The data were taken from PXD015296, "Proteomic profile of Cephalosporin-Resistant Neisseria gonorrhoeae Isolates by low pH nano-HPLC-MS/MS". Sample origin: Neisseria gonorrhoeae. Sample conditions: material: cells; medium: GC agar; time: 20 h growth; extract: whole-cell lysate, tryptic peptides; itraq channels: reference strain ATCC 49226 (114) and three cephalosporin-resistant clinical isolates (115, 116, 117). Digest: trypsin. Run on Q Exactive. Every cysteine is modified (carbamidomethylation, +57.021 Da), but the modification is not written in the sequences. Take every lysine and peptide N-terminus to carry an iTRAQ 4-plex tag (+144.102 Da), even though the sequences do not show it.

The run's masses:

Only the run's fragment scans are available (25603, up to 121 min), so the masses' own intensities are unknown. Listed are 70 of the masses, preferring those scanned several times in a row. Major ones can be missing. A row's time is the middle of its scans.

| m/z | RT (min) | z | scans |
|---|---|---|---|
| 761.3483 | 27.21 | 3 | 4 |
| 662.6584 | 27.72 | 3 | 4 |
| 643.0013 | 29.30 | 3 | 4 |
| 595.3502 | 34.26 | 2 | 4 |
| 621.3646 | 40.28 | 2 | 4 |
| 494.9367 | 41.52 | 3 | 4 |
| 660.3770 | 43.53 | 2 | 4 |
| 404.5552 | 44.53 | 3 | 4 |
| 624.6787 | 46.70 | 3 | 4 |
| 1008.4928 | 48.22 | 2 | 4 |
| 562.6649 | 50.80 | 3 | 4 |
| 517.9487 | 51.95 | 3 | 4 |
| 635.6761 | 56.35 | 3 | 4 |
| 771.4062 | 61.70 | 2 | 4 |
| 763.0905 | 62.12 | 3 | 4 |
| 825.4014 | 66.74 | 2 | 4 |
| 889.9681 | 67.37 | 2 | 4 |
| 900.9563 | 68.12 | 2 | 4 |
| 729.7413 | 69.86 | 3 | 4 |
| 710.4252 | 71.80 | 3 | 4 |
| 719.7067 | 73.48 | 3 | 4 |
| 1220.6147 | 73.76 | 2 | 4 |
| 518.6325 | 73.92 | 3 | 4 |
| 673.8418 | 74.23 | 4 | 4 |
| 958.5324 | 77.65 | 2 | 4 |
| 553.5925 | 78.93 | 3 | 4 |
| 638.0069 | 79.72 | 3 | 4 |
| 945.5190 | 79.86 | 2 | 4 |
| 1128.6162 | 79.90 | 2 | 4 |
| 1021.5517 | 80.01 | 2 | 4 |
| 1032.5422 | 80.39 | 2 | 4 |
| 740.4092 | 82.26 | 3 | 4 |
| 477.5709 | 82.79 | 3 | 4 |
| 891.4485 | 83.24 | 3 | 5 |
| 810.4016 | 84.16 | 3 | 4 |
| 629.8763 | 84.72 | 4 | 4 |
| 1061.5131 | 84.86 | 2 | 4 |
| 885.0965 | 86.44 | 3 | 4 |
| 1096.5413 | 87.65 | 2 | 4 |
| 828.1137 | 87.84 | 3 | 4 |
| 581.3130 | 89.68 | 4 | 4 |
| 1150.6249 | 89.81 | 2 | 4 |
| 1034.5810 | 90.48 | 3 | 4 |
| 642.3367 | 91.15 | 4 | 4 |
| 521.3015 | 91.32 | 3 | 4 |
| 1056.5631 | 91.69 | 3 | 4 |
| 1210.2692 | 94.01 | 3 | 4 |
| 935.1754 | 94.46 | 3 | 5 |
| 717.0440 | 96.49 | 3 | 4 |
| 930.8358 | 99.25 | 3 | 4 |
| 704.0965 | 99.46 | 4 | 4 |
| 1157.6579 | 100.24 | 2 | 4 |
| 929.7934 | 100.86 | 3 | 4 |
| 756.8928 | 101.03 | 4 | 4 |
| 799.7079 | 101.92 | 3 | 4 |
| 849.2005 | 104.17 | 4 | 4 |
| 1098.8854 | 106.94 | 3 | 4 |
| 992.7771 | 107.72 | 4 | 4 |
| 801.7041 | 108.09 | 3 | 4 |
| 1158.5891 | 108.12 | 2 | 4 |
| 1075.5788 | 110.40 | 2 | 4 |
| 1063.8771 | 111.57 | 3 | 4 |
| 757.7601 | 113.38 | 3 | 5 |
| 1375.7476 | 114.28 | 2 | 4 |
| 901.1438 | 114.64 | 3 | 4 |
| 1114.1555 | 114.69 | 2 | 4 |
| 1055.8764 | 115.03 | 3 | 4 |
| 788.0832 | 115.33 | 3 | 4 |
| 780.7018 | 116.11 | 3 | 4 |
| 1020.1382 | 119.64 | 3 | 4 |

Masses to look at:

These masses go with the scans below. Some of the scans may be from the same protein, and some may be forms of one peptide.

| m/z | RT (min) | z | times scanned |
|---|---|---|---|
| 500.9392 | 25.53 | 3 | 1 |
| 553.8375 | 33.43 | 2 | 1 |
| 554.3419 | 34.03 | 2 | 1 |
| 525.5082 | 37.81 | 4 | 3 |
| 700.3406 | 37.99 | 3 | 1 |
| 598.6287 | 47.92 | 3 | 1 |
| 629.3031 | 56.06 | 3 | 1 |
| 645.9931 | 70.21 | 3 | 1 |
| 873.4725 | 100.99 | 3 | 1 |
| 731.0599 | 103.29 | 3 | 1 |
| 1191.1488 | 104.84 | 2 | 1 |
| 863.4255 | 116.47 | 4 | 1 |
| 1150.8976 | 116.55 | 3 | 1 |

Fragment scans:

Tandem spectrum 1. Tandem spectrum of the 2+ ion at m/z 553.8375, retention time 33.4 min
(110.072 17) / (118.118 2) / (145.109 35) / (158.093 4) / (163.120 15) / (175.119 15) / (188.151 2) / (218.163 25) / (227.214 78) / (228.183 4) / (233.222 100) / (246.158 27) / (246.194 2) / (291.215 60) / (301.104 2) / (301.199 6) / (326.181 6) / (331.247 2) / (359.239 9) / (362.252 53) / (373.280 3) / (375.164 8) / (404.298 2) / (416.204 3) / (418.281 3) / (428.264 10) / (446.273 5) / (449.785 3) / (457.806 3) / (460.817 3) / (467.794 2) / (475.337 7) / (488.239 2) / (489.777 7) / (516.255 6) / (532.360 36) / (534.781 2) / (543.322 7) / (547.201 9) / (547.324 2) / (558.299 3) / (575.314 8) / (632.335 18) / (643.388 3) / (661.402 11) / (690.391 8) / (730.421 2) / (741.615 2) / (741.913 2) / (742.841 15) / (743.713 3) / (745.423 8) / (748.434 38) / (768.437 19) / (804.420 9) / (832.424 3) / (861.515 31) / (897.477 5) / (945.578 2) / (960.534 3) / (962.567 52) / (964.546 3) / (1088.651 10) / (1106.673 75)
Leading candidate: TLSEGIAK
Confidence in the match: 99%
Source protein: tRNA pseudouridine synthase B (truB, Q5F8W8)
What each peak is:
(110.072 17) = unassigned / (118.118 2) = unassigned / (145.109 35) = tag ion / (158.093 4) = unassigned / (163.120 15) = unassigned / (175.119 15) = unassigned / (188.151 2) = unassigned / (218.163 25) = a1 / (227.214 78) = unassigned / (228.183 4) = unassigned / (233.222 100) = unassigned / (246.158 27) = b1 / (246.194 2) = unassigned / (291.215 60) = y1 / (301.104 2) = unassigned / (301.199 6) = unassigned / (326.181 6) = unassigned / (331.247 2) = a2 / (359.239 9) = b2 / (362.252 53) = y2 / (373.280 3) = unassigned / (375.164 8) = unassigned / (404.298 2) = unassigned / (416.204 3) = unassigned / (418.281 3) = a3 / (428.264 10) = b3-H2O / (446.273 5) = b3 / (449.785 3) = unassigned / (457.806 3) = unassigned / (460.817 3) = unassigned / (467.794 2) = unassigned / (475.337 7) = y3 / (488.239 2) = unassigned / (489.777 7) = unassigned / (516.255 6) = unassigned / (532.360 36) = y4 / (534.781 2) = unassigned / (543.322 7) = unassigned / (547.201 9) = unassigned / (547.324 2) = a4 / (558.299 3) = unassigned / (575.314 8) = b4 / (632.335 18) = b5 / (643.388 3) = y5-H2O / (661.402 11) = y5 / (690.391 8) = unassigned / (730.421 2) = y6-H2O / (741.615 2) = unassigned / (741.913 2) = unassigned / (742.841 15) = unassigned / (743.713 3) = unassigned / (745.423 8) = b6 / (748.434 38) = y6 / (768.437 19) = unassigned / (804.420 9) = unassigned / (832.424 3) = unassigned / (861.515 31) = y7 / (897.477 5) = unassigned / (945.578 2) = unassigned / (960.534 3) = unassigned / (962.567 52) = unassigned / (964.546 3) = unassigned / (1088.651 10) = unassigned / (1106.673 75) = precursor

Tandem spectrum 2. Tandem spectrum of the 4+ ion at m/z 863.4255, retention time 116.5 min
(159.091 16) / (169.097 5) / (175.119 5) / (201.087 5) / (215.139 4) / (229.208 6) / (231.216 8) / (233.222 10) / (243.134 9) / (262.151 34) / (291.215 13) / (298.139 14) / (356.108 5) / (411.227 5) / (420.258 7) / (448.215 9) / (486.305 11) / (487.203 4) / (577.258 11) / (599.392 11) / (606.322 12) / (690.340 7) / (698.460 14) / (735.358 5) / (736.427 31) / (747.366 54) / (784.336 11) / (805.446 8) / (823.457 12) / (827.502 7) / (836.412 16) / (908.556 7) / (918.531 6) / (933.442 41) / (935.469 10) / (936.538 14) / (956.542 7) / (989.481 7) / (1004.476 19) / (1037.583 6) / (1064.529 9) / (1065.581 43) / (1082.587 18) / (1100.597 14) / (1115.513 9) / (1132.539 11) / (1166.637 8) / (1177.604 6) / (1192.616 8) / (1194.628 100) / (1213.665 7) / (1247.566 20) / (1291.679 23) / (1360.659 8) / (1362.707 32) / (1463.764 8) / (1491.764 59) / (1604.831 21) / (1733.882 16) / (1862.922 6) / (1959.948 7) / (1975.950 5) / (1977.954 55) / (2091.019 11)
Leading candidate: KGFDSLEEPAELEEDLLDQAWGLEADSR
Confidence in the match: 99%
Source protein: 2Fe-2S ferredoxin (fdx, A0A1D3EHK4)
What each peak is:
(159.091 16) = imm W / (169.097 5) = int. PA / (175.119 5) = y1 / (201.087 5) = int. AE / (215.139 4) = int. LE-CO / (229.208 6) = unassigned / (231.216 8) = unassigned / (233.222 10) = unassigned / (243.134 9) = int. LE / (262.151 34) = y2 / (291.215 13) = unassigned / (298.139 14) = int. EPA / (356.108 5) = unassigned / (411.227 5) = int. PAEL / (420.258 7) = unassigned / (448.215 9) = y4 / (486.305 11) = unassigned / (487.203 4) = int. LEED / (577.258 11) = y5 / (599.392 11) = unassigned / (606.322 12) = unassigned / (690.340 7) = y6 / (698.460 14) = unassigned / (735.358 5) = unassigned / (736.427 31) = b4 / (747.366 54) = y7 / (784.336 11) = unassigned / (805.446 8) = b5-H2O / (823.457 12) = b5 / (827.502 7) = unassigned / (836.412 16) = unassigned / (908.556 7) = unassigned / (918.531 6) = b6-H2O / (933.442 41) = y8 / (935.469 10) = unassigned / (936.538 14) = b6 / (956.542 7) = unassigned / (989.481 7) = b15^2 / (1004.476 19) = y9 / (1037.583 6) = a7 / (1064.529 9) = unassigned / (1065.581 43) = b7 / (1082.587 18) = unassigned / (1100.597 14) = unassigned / (1115.513 9) = y10-NH3 / (1132.539 11) = y10 / (1166.637 8) = a8 / (1177.604 6) = b8-NH3 / (1192.616 8) = unassigned / (1194.628 100) = b8 / (1213.665 7) = unassigned / (1247.566 20) = y11 / (1291.679 23) = b9 / (1360.659 8) = y12 / (1362.707 32) = b10 / (1463.764 8) = a11 / (1491.764 59) = b11 / (1604.831 21) = b12 / (1733.882 16) = b13 / (1862.922 6) = b14 / (1959.948 7) = y17 / (1975.950 5) = unassigned / (1977.954 55) = b15 / (2091.019 11) = b16

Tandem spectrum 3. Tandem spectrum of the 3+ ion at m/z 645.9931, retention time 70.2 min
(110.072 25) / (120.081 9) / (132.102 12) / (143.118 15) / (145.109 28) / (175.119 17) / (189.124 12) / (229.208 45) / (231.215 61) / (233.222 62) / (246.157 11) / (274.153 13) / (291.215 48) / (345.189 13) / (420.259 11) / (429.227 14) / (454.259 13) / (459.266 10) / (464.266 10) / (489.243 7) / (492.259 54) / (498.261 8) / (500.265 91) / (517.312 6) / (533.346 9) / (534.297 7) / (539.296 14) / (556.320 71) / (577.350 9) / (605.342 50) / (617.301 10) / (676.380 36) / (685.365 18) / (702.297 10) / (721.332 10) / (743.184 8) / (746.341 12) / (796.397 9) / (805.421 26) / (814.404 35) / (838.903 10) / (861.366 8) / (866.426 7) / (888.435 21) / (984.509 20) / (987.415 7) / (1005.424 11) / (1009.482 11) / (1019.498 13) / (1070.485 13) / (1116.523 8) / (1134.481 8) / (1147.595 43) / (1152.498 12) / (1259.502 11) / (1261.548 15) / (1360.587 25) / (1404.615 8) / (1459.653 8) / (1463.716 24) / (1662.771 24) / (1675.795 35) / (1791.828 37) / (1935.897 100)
Leading candidate: AEFLAEM[Oxidation]GLEEPGLNR
Confidence in the match: 98%
Source protein: Ribosome-binding ATPase YchF (ychF, A0A1D3HQQ6)
What each peak is:
(110.072 25) = unassigned / (120.081 9) = imm F / (132.102 12) = unassigned / (143.118 15) = unassigned / (145.109 28) = tag ion / (175.119 17) = y1 / (189.124 12) = unassigned / (229.208 45) = unassigned / (231.215 61) = unassigned / (233.222 62) = unassigned / (246.157 11) = unassigned / (274.153 13) = unassigned / (291.215 48) = unassigned / (345.189 13) = b2 / (420.259 11) = unassigned / (429.227 14) = unassigned / (454.259 13) = unassigned / (459.266 10) = y4 / (464.266 10) = a3 / (489.243 7) = unassigned / (492.259 54) = b3 / (498.261 8) = unassigned / (500.265 91) = unassigned / (517.312 6) = unassigned / (533.346 9) = unassigned / (534.297 7) = unassigned / (539.296 14) = y5-NH3 / (556.320 71) = y5 / (577.350 9) = a4 / (605.342 50) = b4 / (617.301 10) = unassigned / (676.380 36) = b5 / (685.365 18) = y6 / (702.297 10) = unassigned / (721.332 10) = unassigned / (743.184 8) = unassigned / (746.341 12) = unassigned / (796.397 9) = y14^2 / (805.421 26) = b6 / (814.404 35) = y7 / (838.903 10) = unassigned / (861.366 8) = unassigned / (866.426 7) = unassigned / (888.435 21) = unassigned / (984.509 20) = y9 / (987.415 7) = unassigned / (1005.424 11) = unassigned / (1009.482 11) = b8 / (1019.498 13) = unassigned / (1070.485 13) = unassigned / (1116.523 8) = unassigned / (1134.481 8) = unassigned / (1147.595 43) = unassigned / (1152.498 12) = unassigned / (1259.502 11) = unassigned / (1261.548 15) = unassigned / (1360.587 25) = unassigned / (1404.615 8) = unassigned / (1459.653 8) = unassigned / (1463.716 24) = unassigned / (1662.771 24) = unassigned / (1675.795 35) = unassigned / (1791.828 37) = unassigned / (1935.897 100) = unassigned

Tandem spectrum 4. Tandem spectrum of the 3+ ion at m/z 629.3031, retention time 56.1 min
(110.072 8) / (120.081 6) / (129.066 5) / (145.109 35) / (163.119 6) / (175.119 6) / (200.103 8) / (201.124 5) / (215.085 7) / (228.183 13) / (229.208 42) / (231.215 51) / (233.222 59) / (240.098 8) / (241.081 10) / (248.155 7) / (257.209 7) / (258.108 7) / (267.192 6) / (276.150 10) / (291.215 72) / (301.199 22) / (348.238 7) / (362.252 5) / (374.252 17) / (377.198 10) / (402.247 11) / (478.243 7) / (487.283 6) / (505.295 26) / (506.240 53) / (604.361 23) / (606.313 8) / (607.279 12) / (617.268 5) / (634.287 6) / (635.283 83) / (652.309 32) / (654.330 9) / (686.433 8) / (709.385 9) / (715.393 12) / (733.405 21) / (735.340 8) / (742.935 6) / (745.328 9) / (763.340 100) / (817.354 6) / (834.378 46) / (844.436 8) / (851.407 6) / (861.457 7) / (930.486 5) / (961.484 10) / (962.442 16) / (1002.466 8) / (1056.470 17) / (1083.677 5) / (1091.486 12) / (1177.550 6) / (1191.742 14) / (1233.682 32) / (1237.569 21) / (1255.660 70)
Leading candidate: not identified

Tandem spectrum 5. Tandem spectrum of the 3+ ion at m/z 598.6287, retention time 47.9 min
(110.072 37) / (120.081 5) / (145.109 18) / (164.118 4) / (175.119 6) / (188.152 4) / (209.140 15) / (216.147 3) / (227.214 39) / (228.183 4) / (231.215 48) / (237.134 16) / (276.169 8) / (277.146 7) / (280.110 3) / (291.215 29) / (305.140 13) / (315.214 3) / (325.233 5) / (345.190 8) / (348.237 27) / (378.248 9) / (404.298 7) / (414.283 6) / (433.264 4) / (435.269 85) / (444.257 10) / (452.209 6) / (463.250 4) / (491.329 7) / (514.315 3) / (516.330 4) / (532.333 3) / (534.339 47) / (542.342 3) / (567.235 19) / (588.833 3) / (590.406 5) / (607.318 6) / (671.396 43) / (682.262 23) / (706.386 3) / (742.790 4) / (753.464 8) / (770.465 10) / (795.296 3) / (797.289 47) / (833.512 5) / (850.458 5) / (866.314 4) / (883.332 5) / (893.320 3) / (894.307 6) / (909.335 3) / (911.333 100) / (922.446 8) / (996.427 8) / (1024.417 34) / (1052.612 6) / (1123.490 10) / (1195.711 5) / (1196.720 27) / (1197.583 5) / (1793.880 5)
Leading candidate: CFDDDNIVHVSGK
Confidence in the match: 99%
Source protein: Ribosome-binding ATPase YchF (ychF, A0A1D3HQQ6)
What each peak is:
(110.072 37) = imm H / (120.081 5) = imm F / (145.109 18) = tag ion / (164.118 4) = unassigned / (175.119 6) = unassigned / (188.152 4) = unassigned / (209.140 15) = int. VH-CO / (216.147 3) = unassigned / (227.214 39) = unassigned / (228.183 4) = unassigned / (231.215 48) = unassigned / (237.134 16) = int. VH / (276.169 8) = unassigned / (277.146 7) = a1 / (280.110 3) = unassigned / (291.215 29) = y1 / (305.140 13) = b1 / (315.214 3) = unassigned / (325.233 5) = unassigned / (345.190 8) = unassigned / (348.237 27) = y2 / (378.248 9) = unassigned / (404.298 7) = unassigned / (414.283 6) = unassigned / (433.264 4) = unassigned / (435.269 85) = y3 / (444.257 10) = unassigned / (452.209 6) = b2 / (463.250 4) = unassigned / (491.329 7) = unassigned / (514.315 3) = unassigned / (516.330 4) = y4-H2O / (532.333 3) = unassigned / (534.339 47) = y4 / (542.342 3) = unassigned / (567.235 19) = b3 / (588.833 3) = unassigned / (590.406 5) = unassigned / (607.318 6) = unassigned / (671.396 43) = y5 / (682.262 23) = b4 / (706.386 3) = unassigned / (742.790 4) = unassigned / (753.464 8) = unassigned / (770.465 10) = y6 / (795.296 3) = unassigned / (797.289 47) = b5 / (833.512 5) = unassigned / (850.458 5) = unassigned / (866.314 4) = unassigned / (883.332 5) = a6 / (893.320 3) = b6-H2O / (894.307 6) = b6-NH3 / (909.335 3) = unassigned / (911.333 100) = b6 / (922.446 8) = unassigned / (996.427 8) = a7 / (1024.417 34) = b7 / (1052.612 6) = unassigned / (1123.490 10) = b8 / (1195.711 5) = unassigned / (1196.720 27) = unassigned / (1197.583 5) = unassigned / (1793.880 5) = precursor

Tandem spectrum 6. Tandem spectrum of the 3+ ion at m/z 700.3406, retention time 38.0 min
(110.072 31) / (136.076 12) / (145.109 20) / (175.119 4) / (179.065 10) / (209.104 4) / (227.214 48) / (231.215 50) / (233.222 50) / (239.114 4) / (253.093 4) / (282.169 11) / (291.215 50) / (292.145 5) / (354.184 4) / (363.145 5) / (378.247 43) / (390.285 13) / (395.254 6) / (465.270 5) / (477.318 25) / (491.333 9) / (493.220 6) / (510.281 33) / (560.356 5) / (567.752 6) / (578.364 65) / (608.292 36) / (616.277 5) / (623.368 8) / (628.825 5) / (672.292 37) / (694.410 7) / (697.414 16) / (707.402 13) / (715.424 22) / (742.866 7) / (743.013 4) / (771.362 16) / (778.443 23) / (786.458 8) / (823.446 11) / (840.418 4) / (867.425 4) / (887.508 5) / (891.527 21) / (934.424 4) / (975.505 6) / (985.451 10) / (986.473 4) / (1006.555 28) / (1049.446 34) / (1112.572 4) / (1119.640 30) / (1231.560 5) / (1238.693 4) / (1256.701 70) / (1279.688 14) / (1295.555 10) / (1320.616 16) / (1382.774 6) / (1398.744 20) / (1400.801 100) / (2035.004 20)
Leading candidate: M[Oxidation]QHDVYDYTAHTVSK
Confidence in the match: 99%
Source protein: Bax inhibitor-1/YccA family protein (yccA, A0A1D3EYN5)
What each peak is:
(110.072 31) = imm H / (136.076 12) = imm Y / (145.109 20) = tag ion / (175.119 4) = unassigned / (179.065 10) = unassigned / (209.104 4) = unassigned / (227.214 48) = unassigned / (231.215 50) = unassigned / (233.222 50) = unassigned / (239.114 4) = unassigned / (253.093 4) = unassigned / (282.169 11) = unassigned / (291.215 50) = y1 / (292.145 5) = b1 / (354.184 4) = unassigned / (363.145 5) = unassigned / (378.247 43) = y2 / (390.285 13) = unassigned / (395.254 6) = unassigned / (465.270 5) = unassigned / (477.318 25) = y3 / (491.333 9) = unassigned / (493.220 6) = unassigned / (510.281 33) = unassigned / (560.356 5) = y4-H2O / (567.752 6) = unassigned / (578.364 65) = y4 / (608.292 36) = b4-CH4SO / (616.277 5) = unassigned / (623.368 8) = unassigned / (628.825 5) = unassigned / (672.292 37) = b4 / (694.410 7) = unassigned / (697.414 16) = y5-H2O / (707.402 13) = unassigned / (715.424 22) = y5 / (742.866 7) = unassigned / (743.013 4) = unassigned / (771.362 16) = b5 / (778.443 23) = unassigned / (786.458 8) = y6 / (823.446 11) = unassigned / (840.418 4) = y13^2 / (867.425 4) = unassigned / (887.508 5) = y7 / (891.527 21) = unassigned / (934.424 4) = b6 / (975.505 6) = unassigned / (985.451 10) = b7-CH4SO / (986.473 4) = unassigned / (1006.555 28) = unassigned / (1049.446 34) = b7 / (1112.572 4) = unassigned / (1119.640 30) = unassigned / (1231.560 5) = unassigned / (1238.693 4) = unassigned / (1256.701 70) = unassigned / (1279.688 14) = unassigned / (1295.555 10) = b9-H2O / (1320.616 16) = unassigned / (1382.774 6) = unassigned / (1398.744 20) = unassigned / (1400.801 100) = unassigned / (2035.004 20) = unassigned
Further peaks fit a co-eluting peptide: HLDLAESTVK/2 at m/z 700.90, with y2 (390.285), b2 (395.254), y3 (491.333), b3 (510.281), b4 (623.368), y5 (707.402), y6 (778.443), b6 (823.446), y7 (891.527), y8 (1006.555), y9 (1119.640)

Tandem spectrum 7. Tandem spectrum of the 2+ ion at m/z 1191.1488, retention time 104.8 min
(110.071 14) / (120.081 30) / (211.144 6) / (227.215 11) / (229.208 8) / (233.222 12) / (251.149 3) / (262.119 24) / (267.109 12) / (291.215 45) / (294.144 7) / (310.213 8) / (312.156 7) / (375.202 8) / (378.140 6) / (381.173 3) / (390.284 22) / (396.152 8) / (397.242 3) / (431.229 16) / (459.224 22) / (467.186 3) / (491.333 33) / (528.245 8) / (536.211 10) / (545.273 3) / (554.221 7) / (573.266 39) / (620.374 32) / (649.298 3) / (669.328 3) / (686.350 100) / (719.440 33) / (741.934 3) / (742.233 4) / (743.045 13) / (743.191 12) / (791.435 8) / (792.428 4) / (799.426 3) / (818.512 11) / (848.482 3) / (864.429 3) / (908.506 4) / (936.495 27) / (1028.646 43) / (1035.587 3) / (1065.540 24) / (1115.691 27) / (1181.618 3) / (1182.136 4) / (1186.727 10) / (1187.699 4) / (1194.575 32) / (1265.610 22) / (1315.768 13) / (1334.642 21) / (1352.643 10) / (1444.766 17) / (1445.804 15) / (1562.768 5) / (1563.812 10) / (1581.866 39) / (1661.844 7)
Leading candidate: no confident match

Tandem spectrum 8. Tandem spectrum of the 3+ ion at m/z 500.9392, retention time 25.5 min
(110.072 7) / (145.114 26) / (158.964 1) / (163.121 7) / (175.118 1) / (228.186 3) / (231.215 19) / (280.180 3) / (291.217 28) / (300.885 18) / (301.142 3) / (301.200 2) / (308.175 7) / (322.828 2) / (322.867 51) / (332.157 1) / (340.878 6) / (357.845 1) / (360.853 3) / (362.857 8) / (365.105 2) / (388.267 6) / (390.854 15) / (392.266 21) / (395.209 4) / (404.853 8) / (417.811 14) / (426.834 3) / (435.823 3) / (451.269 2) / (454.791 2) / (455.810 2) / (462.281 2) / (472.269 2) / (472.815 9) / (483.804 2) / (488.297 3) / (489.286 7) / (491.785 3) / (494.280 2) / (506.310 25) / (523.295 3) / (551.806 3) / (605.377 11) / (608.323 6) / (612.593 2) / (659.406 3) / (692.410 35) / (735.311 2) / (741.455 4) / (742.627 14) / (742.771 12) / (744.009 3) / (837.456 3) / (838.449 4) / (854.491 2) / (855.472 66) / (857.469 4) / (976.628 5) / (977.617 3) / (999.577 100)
Leading candidate: no reliable match

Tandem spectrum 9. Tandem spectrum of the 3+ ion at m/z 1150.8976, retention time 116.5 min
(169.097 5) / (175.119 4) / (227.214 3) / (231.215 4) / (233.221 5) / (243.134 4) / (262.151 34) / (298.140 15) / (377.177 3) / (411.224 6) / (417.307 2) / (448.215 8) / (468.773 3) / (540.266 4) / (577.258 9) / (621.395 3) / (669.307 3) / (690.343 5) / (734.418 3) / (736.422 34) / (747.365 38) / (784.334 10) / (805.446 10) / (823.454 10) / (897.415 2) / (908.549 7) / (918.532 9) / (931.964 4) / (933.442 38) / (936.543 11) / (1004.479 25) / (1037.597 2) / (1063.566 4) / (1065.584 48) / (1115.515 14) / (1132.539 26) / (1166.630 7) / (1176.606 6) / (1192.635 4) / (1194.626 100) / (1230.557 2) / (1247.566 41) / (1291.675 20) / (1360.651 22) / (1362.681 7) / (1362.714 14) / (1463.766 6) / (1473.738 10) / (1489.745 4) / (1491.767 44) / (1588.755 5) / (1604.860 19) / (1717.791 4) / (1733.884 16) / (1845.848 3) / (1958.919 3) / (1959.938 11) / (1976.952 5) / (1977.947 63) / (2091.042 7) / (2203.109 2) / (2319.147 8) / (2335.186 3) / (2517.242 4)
Same neutral mass as scan 2, at another charge and at about the same time. Recurring here: scan 2's y6, y7, y8, y9, y10, y11, y12 and y17.
Leading candidate: KGFDSLEEPAELEEDLLDQAWGLEADSR
Confidence in the match: 99%
Source protein: 2Fe-2S ferredoxin (fdx, A0A1D3EHK4)
What each peak is:
(169.097 5) = int. PA / (175.119 4) = y1 / (227.214 3) = unassigned / (231.215 4) = unassigned / (233.221 5) = unassigned / (243.134 4) = int. LE / (262.151 34) = y2 / (298.140 15) = int. EPA / (377.177 3) = y3 / (411.224 6) = int. PAEL / (417.307 2) = b1 / (448.215 8) = y4 / (468.773 3) = b6^2 / (540.266 4) = int. PAELE / (577.258 9) = y5 / (621.395 3) = b3 / (669.307 3) = int. PAELEE / (690.343 5) = y6 / (734.418 3) = unassigned / (736.422 34) = b4 / (747.365 38) = y7 / (784.334 10) = unassigned / (805.446 10) = b5-H2O / (823.454 10) = b5 / (897.415 2) = unassigned / (908.549 7) = a6 / (918.532 9) = b6-H2O / (931.964 4) = b14^2 / (933.442 38) = y8 / (936.543 11) = b6 / (1004.479 25) = y9 / (1037.597 2) = unassigned / (1063.566 4) = unassigned / (1065.584 48) = b7 / (1115.515 14) = y10-NH3 / (1132.539 26) = y10 / (1166.630 7) = a8 / (1176.606 6) = b8-H2O / (1192.635 4) = unassigned / (1194.626 100) = b8 / (1230.557 2) = unassigned / (1247.566 41) = y11 / (1291.675 20) = b9 / (1360.651 22) = y12 / (1362.681 7) = unassigned / (1362.714 14) = b10 / (1463.766 6) = a11 / (1473.738 10) = y13 / (1489.745 4) = unassigned / (1491.767 44) = b11 / (1588.755 5) = y14 / (1604.860 19) = unassigned / (1717.791 4) = y15 / (1733.884 16) = b13 / (1845.848 3) = unassigned / (1958.919 3) = unassigned / (1959.938 11) = y17 / (1976.952 5) = unassigned / (1977.947 63) = b15 / (2091.042 7) = b16 / (2203.109 2) = unassigned / (2319.147 8) = b18 / (2335.186 3) = unassigned / (2517.242 4) = unassigned

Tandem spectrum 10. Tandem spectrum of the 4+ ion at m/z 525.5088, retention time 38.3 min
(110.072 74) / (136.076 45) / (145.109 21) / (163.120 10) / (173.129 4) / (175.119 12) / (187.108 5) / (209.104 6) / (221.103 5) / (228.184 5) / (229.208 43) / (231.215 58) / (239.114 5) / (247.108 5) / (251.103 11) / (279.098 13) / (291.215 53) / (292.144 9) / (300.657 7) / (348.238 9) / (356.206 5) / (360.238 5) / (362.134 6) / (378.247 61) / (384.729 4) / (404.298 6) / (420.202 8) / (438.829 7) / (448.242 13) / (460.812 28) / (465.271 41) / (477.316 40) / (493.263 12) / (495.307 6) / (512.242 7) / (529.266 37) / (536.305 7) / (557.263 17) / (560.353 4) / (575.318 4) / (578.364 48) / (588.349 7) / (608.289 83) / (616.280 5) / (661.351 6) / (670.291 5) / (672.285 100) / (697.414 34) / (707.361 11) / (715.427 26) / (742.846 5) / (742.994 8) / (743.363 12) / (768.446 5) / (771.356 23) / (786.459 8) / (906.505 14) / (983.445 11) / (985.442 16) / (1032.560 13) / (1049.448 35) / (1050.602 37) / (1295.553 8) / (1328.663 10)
Same neutral mass as scan 6, in a different charge state and at about the same time. The peaks in common include scan 6's b5, b7, y1, y2, y3, y4, y5 and y6.
Leading candidate: M[Oxidation]QHDVYDYTAHTVSK
Confidence in the match: 99%
Source protein: Bax inhibitor-1/YccA family protein (yccA, A0A1D3EYN5)
What each peak is:
(110.072 74) = imm H / (136.076 45) = imm Y / (145.109 21) = tag ion / (163.120 10) = unassigned / (173.129 4) = unassigned / (175.119 12) = unassigned / (187.108 5) = int. VS / (209.104 6) = int. AH / (221.103 5) = int. HT-H2O / (228.184 5) = unassigned / (229.208 43) = unassigned / (231.215 58) = unassigned / (239.114 5) = int. HT / (247.108 5) = unassigned / (251.103 11) = int. YD-CO / (279.098 13) = int. YD / (291.215 53) = y1 / (292.144 9) = b1 / (300.657 7) = unassigned / (348.238 9) = unassigned / (356.206 5) = b2-CH4SO / (360.238 5) = y2-H2O / (362.134 6) = unassigned / (378.247 61) = y2 / (384.729 4) = y6-H2O^2 / (404.298 6) = unassigned / (420.202 8) = b2 / (438.829 7) = unassigned / (448.242 13) = unassigned / (460.812 28) = unassigned / (465.271 41) = unassigned / (477.316 40) = y3 / (493.263 12) = b3-CH4SO / (495.307 6) = unassigned / (512.242 7) = unassigned / (529.266 37) = a3 / (536.305 7) = unassigned / (557.263 17) = b3 / (560.353 4) = y4-H2O / (575.318 4) = unassigned / (578.364 48) = y4 / (588.349 7) = unassigned / (608.289 83) = b4-CH4SO / (616.280 5) = unassigned / (661.351 6) = unassigned / (670.291 5) = unassigned / (672.285 100) = b4 / (697.414 34) = y5-H2O / (707.361 11) = b5-CH4SO / (715.427 26) = y5 / (742.846 5) = unassigned / (742.994 8) = unassigned / (743.363 12) = a5 / (768.446 5) = y6-H2O / (771.356 23) = b5 / (786.459 8) = y6 / (906.505 14) = unassigned / (983.445 11) = unassigned / (985.442 16) = unassigned / (1032.560 13) = y8-H2O / (1049.448 35) = b7 / (1050.602 37) = unassigned / (1295.553 8) = b9-H2O / (1328.663 10) = y10

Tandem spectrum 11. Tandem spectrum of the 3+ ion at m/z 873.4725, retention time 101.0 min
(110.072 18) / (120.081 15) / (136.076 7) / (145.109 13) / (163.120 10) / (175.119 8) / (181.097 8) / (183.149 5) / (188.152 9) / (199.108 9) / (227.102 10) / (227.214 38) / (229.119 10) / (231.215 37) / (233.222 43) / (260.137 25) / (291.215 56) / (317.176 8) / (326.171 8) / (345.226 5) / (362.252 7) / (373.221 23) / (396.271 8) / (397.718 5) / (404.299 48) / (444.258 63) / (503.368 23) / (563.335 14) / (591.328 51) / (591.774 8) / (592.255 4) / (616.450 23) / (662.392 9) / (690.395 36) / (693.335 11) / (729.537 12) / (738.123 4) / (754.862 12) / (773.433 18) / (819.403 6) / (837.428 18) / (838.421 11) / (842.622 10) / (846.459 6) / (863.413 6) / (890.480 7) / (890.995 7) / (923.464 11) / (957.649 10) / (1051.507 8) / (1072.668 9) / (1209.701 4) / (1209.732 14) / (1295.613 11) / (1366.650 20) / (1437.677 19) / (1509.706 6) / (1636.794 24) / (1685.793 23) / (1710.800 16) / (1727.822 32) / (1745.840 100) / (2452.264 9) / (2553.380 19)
Leading candidate: no reliable match
A peptide near this m/z would explain some peaks: DLAFVM[Oxidation]PEVMNHDDLLLVLK/3 at m/z 872.81, with y1 (291.215), b2 (373.221), y2 (404.299), b3 (444.258), y3 (503.368), b4 (591.328), y4 (616.450), b5 (690.395), y5 (729.537), b6 (837.428), y6 (842.622), y7 (957.649), y8 (1072.668), y9 (1209.732)

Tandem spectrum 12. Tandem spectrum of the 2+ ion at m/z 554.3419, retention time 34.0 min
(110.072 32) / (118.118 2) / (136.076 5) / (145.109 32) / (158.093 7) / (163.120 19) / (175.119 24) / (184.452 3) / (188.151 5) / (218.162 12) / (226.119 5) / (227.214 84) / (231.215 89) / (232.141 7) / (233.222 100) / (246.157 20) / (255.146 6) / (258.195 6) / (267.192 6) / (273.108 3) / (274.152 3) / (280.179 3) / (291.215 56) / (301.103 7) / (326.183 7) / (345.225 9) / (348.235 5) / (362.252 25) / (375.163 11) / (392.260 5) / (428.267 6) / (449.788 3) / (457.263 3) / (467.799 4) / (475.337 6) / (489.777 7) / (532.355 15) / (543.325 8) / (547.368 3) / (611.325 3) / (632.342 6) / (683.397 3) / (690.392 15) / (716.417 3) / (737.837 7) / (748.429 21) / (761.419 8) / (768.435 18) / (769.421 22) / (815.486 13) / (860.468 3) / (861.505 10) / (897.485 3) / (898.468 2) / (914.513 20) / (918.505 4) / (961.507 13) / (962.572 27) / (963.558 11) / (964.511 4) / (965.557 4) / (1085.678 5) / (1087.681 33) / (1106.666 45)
Leading candidate: TLSEGIAK at M+1
Confidence in the match: 90%
Source protein: tRNA pseudouridine synthase B (truB, Q5F8W8)
What each peak is:
(110.072 32) = unassigned / (118.118 2) = unassigned / (136.076 5) = unassigned / (145.109 32) = tag ion / (158.093 7) = unassigned / (163.120 19) = unassigned / (175.119 24) = unassigned / (184.452 3) = unassigned / (188.151 5) = unassigned / (218.162 12) = a1 / (226.119 5) = unassigned / (227.214 84) = unassigned / (231.215 89) = unassigned / (232.141 7) = unassigned / (233.222 100) = unassigned / (246.157 20) = b1 / (255.146 6) = unassigned / (258.195 6) = unassigned / (267.192 6) = unassigned / (273.108 3) = unassigned / (274.152 3) = unassigned / (280.179 3) = unassigned / (291.215 56) = y1 / (301.103 7) = unassigned / (326.183 7) = unassigned / (345.225 9) = y2-NH3 / (348.235 5) = unassigned / (362.252 25) = y2 / (375.163 11) = unassigned / (392.260 5) = unassigned / (428.267 6) = b3-H2O / (449.788 3) = unassigned / (457.263 3) = unassigned / (467.799 4) = unassigned / (475.337 6) = y3 / (489.777 7) = unassigned / (532.355 15) = y4 / (543.325 8) = unassigned / (547.368 3) = unassigned / (611.325 3) = unassigned / (632.342 6) = b5 / (683.397 3) = unassigned / (690.392 15) = unassigned / (716.417 3) = unassigned / (737.837 7) = unassigned / (748.429 21) = y6 / (761.419 8) = unassigned / (768.435 18) = unassigned / (769.421 22) = unassigned / (815.486 13) = unassigned / (860.468 3) = unassigned / (861.505 10) = y7 / (897.485 3) = unassigned / (898.468 2) = unassigned / (914.513 20) = unassigned / (918.505 4) = unassigned / (961.507 13) = unassigned / (962.572 27) = unassigned / (963.558 11) = unassigned / (964.511 4) = unassigned / (965.557 4) = unassigned / (1085.678 5) = unassigned / (1087.681 33) = unassigned / (1106.666 45) = precursor

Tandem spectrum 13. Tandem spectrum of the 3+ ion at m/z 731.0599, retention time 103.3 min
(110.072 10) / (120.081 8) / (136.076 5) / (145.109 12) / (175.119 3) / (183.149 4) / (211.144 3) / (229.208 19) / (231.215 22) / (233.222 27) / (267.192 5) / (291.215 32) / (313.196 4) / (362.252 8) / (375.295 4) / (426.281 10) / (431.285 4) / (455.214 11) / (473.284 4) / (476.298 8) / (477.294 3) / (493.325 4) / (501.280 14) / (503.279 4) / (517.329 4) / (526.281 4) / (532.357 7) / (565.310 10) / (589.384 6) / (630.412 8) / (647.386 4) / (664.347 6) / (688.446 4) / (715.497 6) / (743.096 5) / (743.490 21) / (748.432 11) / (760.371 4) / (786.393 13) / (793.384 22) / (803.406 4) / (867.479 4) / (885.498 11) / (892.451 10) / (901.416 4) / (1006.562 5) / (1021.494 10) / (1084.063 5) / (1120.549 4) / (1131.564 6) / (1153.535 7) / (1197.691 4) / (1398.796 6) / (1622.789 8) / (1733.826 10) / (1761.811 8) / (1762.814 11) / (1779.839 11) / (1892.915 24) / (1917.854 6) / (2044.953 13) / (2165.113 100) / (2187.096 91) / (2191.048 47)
Leading candidate: no confident match

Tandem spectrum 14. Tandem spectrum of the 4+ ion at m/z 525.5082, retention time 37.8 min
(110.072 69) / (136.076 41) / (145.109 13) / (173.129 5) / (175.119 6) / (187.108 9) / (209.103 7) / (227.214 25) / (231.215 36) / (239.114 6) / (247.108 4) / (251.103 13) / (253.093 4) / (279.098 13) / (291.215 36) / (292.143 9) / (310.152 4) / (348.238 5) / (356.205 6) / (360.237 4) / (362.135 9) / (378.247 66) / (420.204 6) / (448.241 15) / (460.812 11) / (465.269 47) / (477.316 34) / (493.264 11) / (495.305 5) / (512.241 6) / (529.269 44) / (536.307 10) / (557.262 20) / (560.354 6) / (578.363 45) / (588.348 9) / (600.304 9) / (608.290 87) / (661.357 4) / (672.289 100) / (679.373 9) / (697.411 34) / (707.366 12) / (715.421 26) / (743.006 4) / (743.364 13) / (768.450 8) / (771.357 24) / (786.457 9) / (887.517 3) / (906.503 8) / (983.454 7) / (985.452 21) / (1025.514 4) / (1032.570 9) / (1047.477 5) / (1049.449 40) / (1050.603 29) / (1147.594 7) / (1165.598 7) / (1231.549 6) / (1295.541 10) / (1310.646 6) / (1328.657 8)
The same precursor as scan 10. The peaks in common include that scan's b7, y1, y2, y3, y4, y5, y6 and y10.
Leading candidate: M[Oxidation]QHDVYDYTAHTVSK
Confidence in the match: 99%
Source protein: Bax inhibitor-1/YccA family protein (yccA, A0A1D3EYN5)
What each peak is:
(110.072 69) = imm H / (136.076 41) = imm Y / (145.109 13) = tag ion / (173.129 5) = unassigned / (175.119 6) = unassigned / (187.108 9) = int. VS / (209.103 7) = int. AH / (227.214 25) = unassigned / (231.215 36) = unassigned / (239.114 6) = int. HT / (247.108 4) = unassigned / (251.103 13) = int. YD-CO / (253.093 4) = int. HD / (279.098 13) = int. YD / (291.215 36) = y1 / (292.143 9) = b1 / (310.152 4) = int. TAH / (348.238 5) = unassigned / (356.205 6) = b2-CH4SO / (360.237 4) = y2-H2O / (362.135 9) = unassigned / (378.247 66) = y2 / (420.204 6) = b2 / (448.241 15) = unassigned / (460.812 11) = unassigned / (465.269 47) = unassigned / (477.316 34) = y3 / (493.264 11) = b3-CH4SO / (495.305 5) = unassigned / (512.241 6) = unassigned / (529.269 44) = a3 / (536.307 10) = unassigned / (557.262 20) = b3 / (560.354 6) = y4-H2O / (578.363 45) = y4 / (588.348 9) = unassigned / (600.304 9) = unassigned / (608.290 87) = b4-CH4SO / (661.357 4) = unassigned / (672.289 100) = b4 / (679.373 9) = unassigned / (697.411 34) = y5-H2O / (707.366 12) = unassigned / (715.421 26) = y5 / (743.006 4) = unassigned / (743.364 13) = a5 / (768.450 8) = y6-H2O / (771.357 24) = b5 / (786.457 9) = y6 / (887.517 3) = unassigned / (906.503 8) = unassigned / (983.454 7) = unassigned / (985.452 21) = b7-CH4SO / (1025.514 4) = unassigned / (1032.570 9) = unassigned / (1047.477 5) = unassigned / (1049.449 40) = b7 / (1050.603 29) = unassigned / (1147.594 7) = y9-H2O / (1165.598 7) = y9 / (1231.549 6) = unassigned / (1295.541 10) = b9-H2O / (1310.646 6) = y10-H2O / (1328.657 8) = y10

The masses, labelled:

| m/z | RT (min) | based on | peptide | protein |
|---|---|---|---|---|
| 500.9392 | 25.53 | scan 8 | unlabelled | - |
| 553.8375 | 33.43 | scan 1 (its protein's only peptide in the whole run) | TLSEGIAK | truB (rests on one peptide) |
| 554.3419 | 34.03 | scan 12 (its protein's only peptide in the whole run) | TLSEGIAK at M+1 | truB (rests on one peptide) |
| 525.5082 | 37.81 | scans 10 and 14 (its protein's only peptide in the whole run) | M[Oxidation]QHDVYDYTAHTVSK | yccA (rests on one peptide) |
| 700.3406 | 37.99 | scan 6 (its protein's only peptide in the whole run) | M[Oxidation]QHDVYDYTAHTVSK | yccA (rests on one peptide) |
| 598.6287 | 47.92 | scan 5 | CFDDDNIVHVSGK | ychF |
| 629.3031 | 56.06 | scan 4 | unlabelled | - |
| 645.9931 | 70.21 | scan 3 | AEFLAEM[Oxidation]GLEEPGLNR | ychF |
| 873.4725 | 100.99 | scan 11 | unlabelled | - |
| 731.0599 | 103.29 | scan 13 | unlabelled | - |
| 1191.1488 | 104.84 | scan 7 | unlabelled | - |
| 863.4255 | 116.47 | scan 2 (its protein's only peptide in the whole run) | KGFDSLEEPAELEEDLLDQAWGLEADSR | fdx (rests on one peptide) |
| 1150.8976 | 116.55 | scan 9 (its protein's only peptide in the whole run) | KGFDSLEEPAELEEDLLDQAWGLEADSR | fdx (rests on one peptide) |

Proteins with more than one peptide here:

- Scans 3 and 5: 2 peptides of Ribosome-binding ATPase YchF (ychF, A0A1D3HQQ6). These scans cover residues 106-118 and 253-268 of its 363 residues.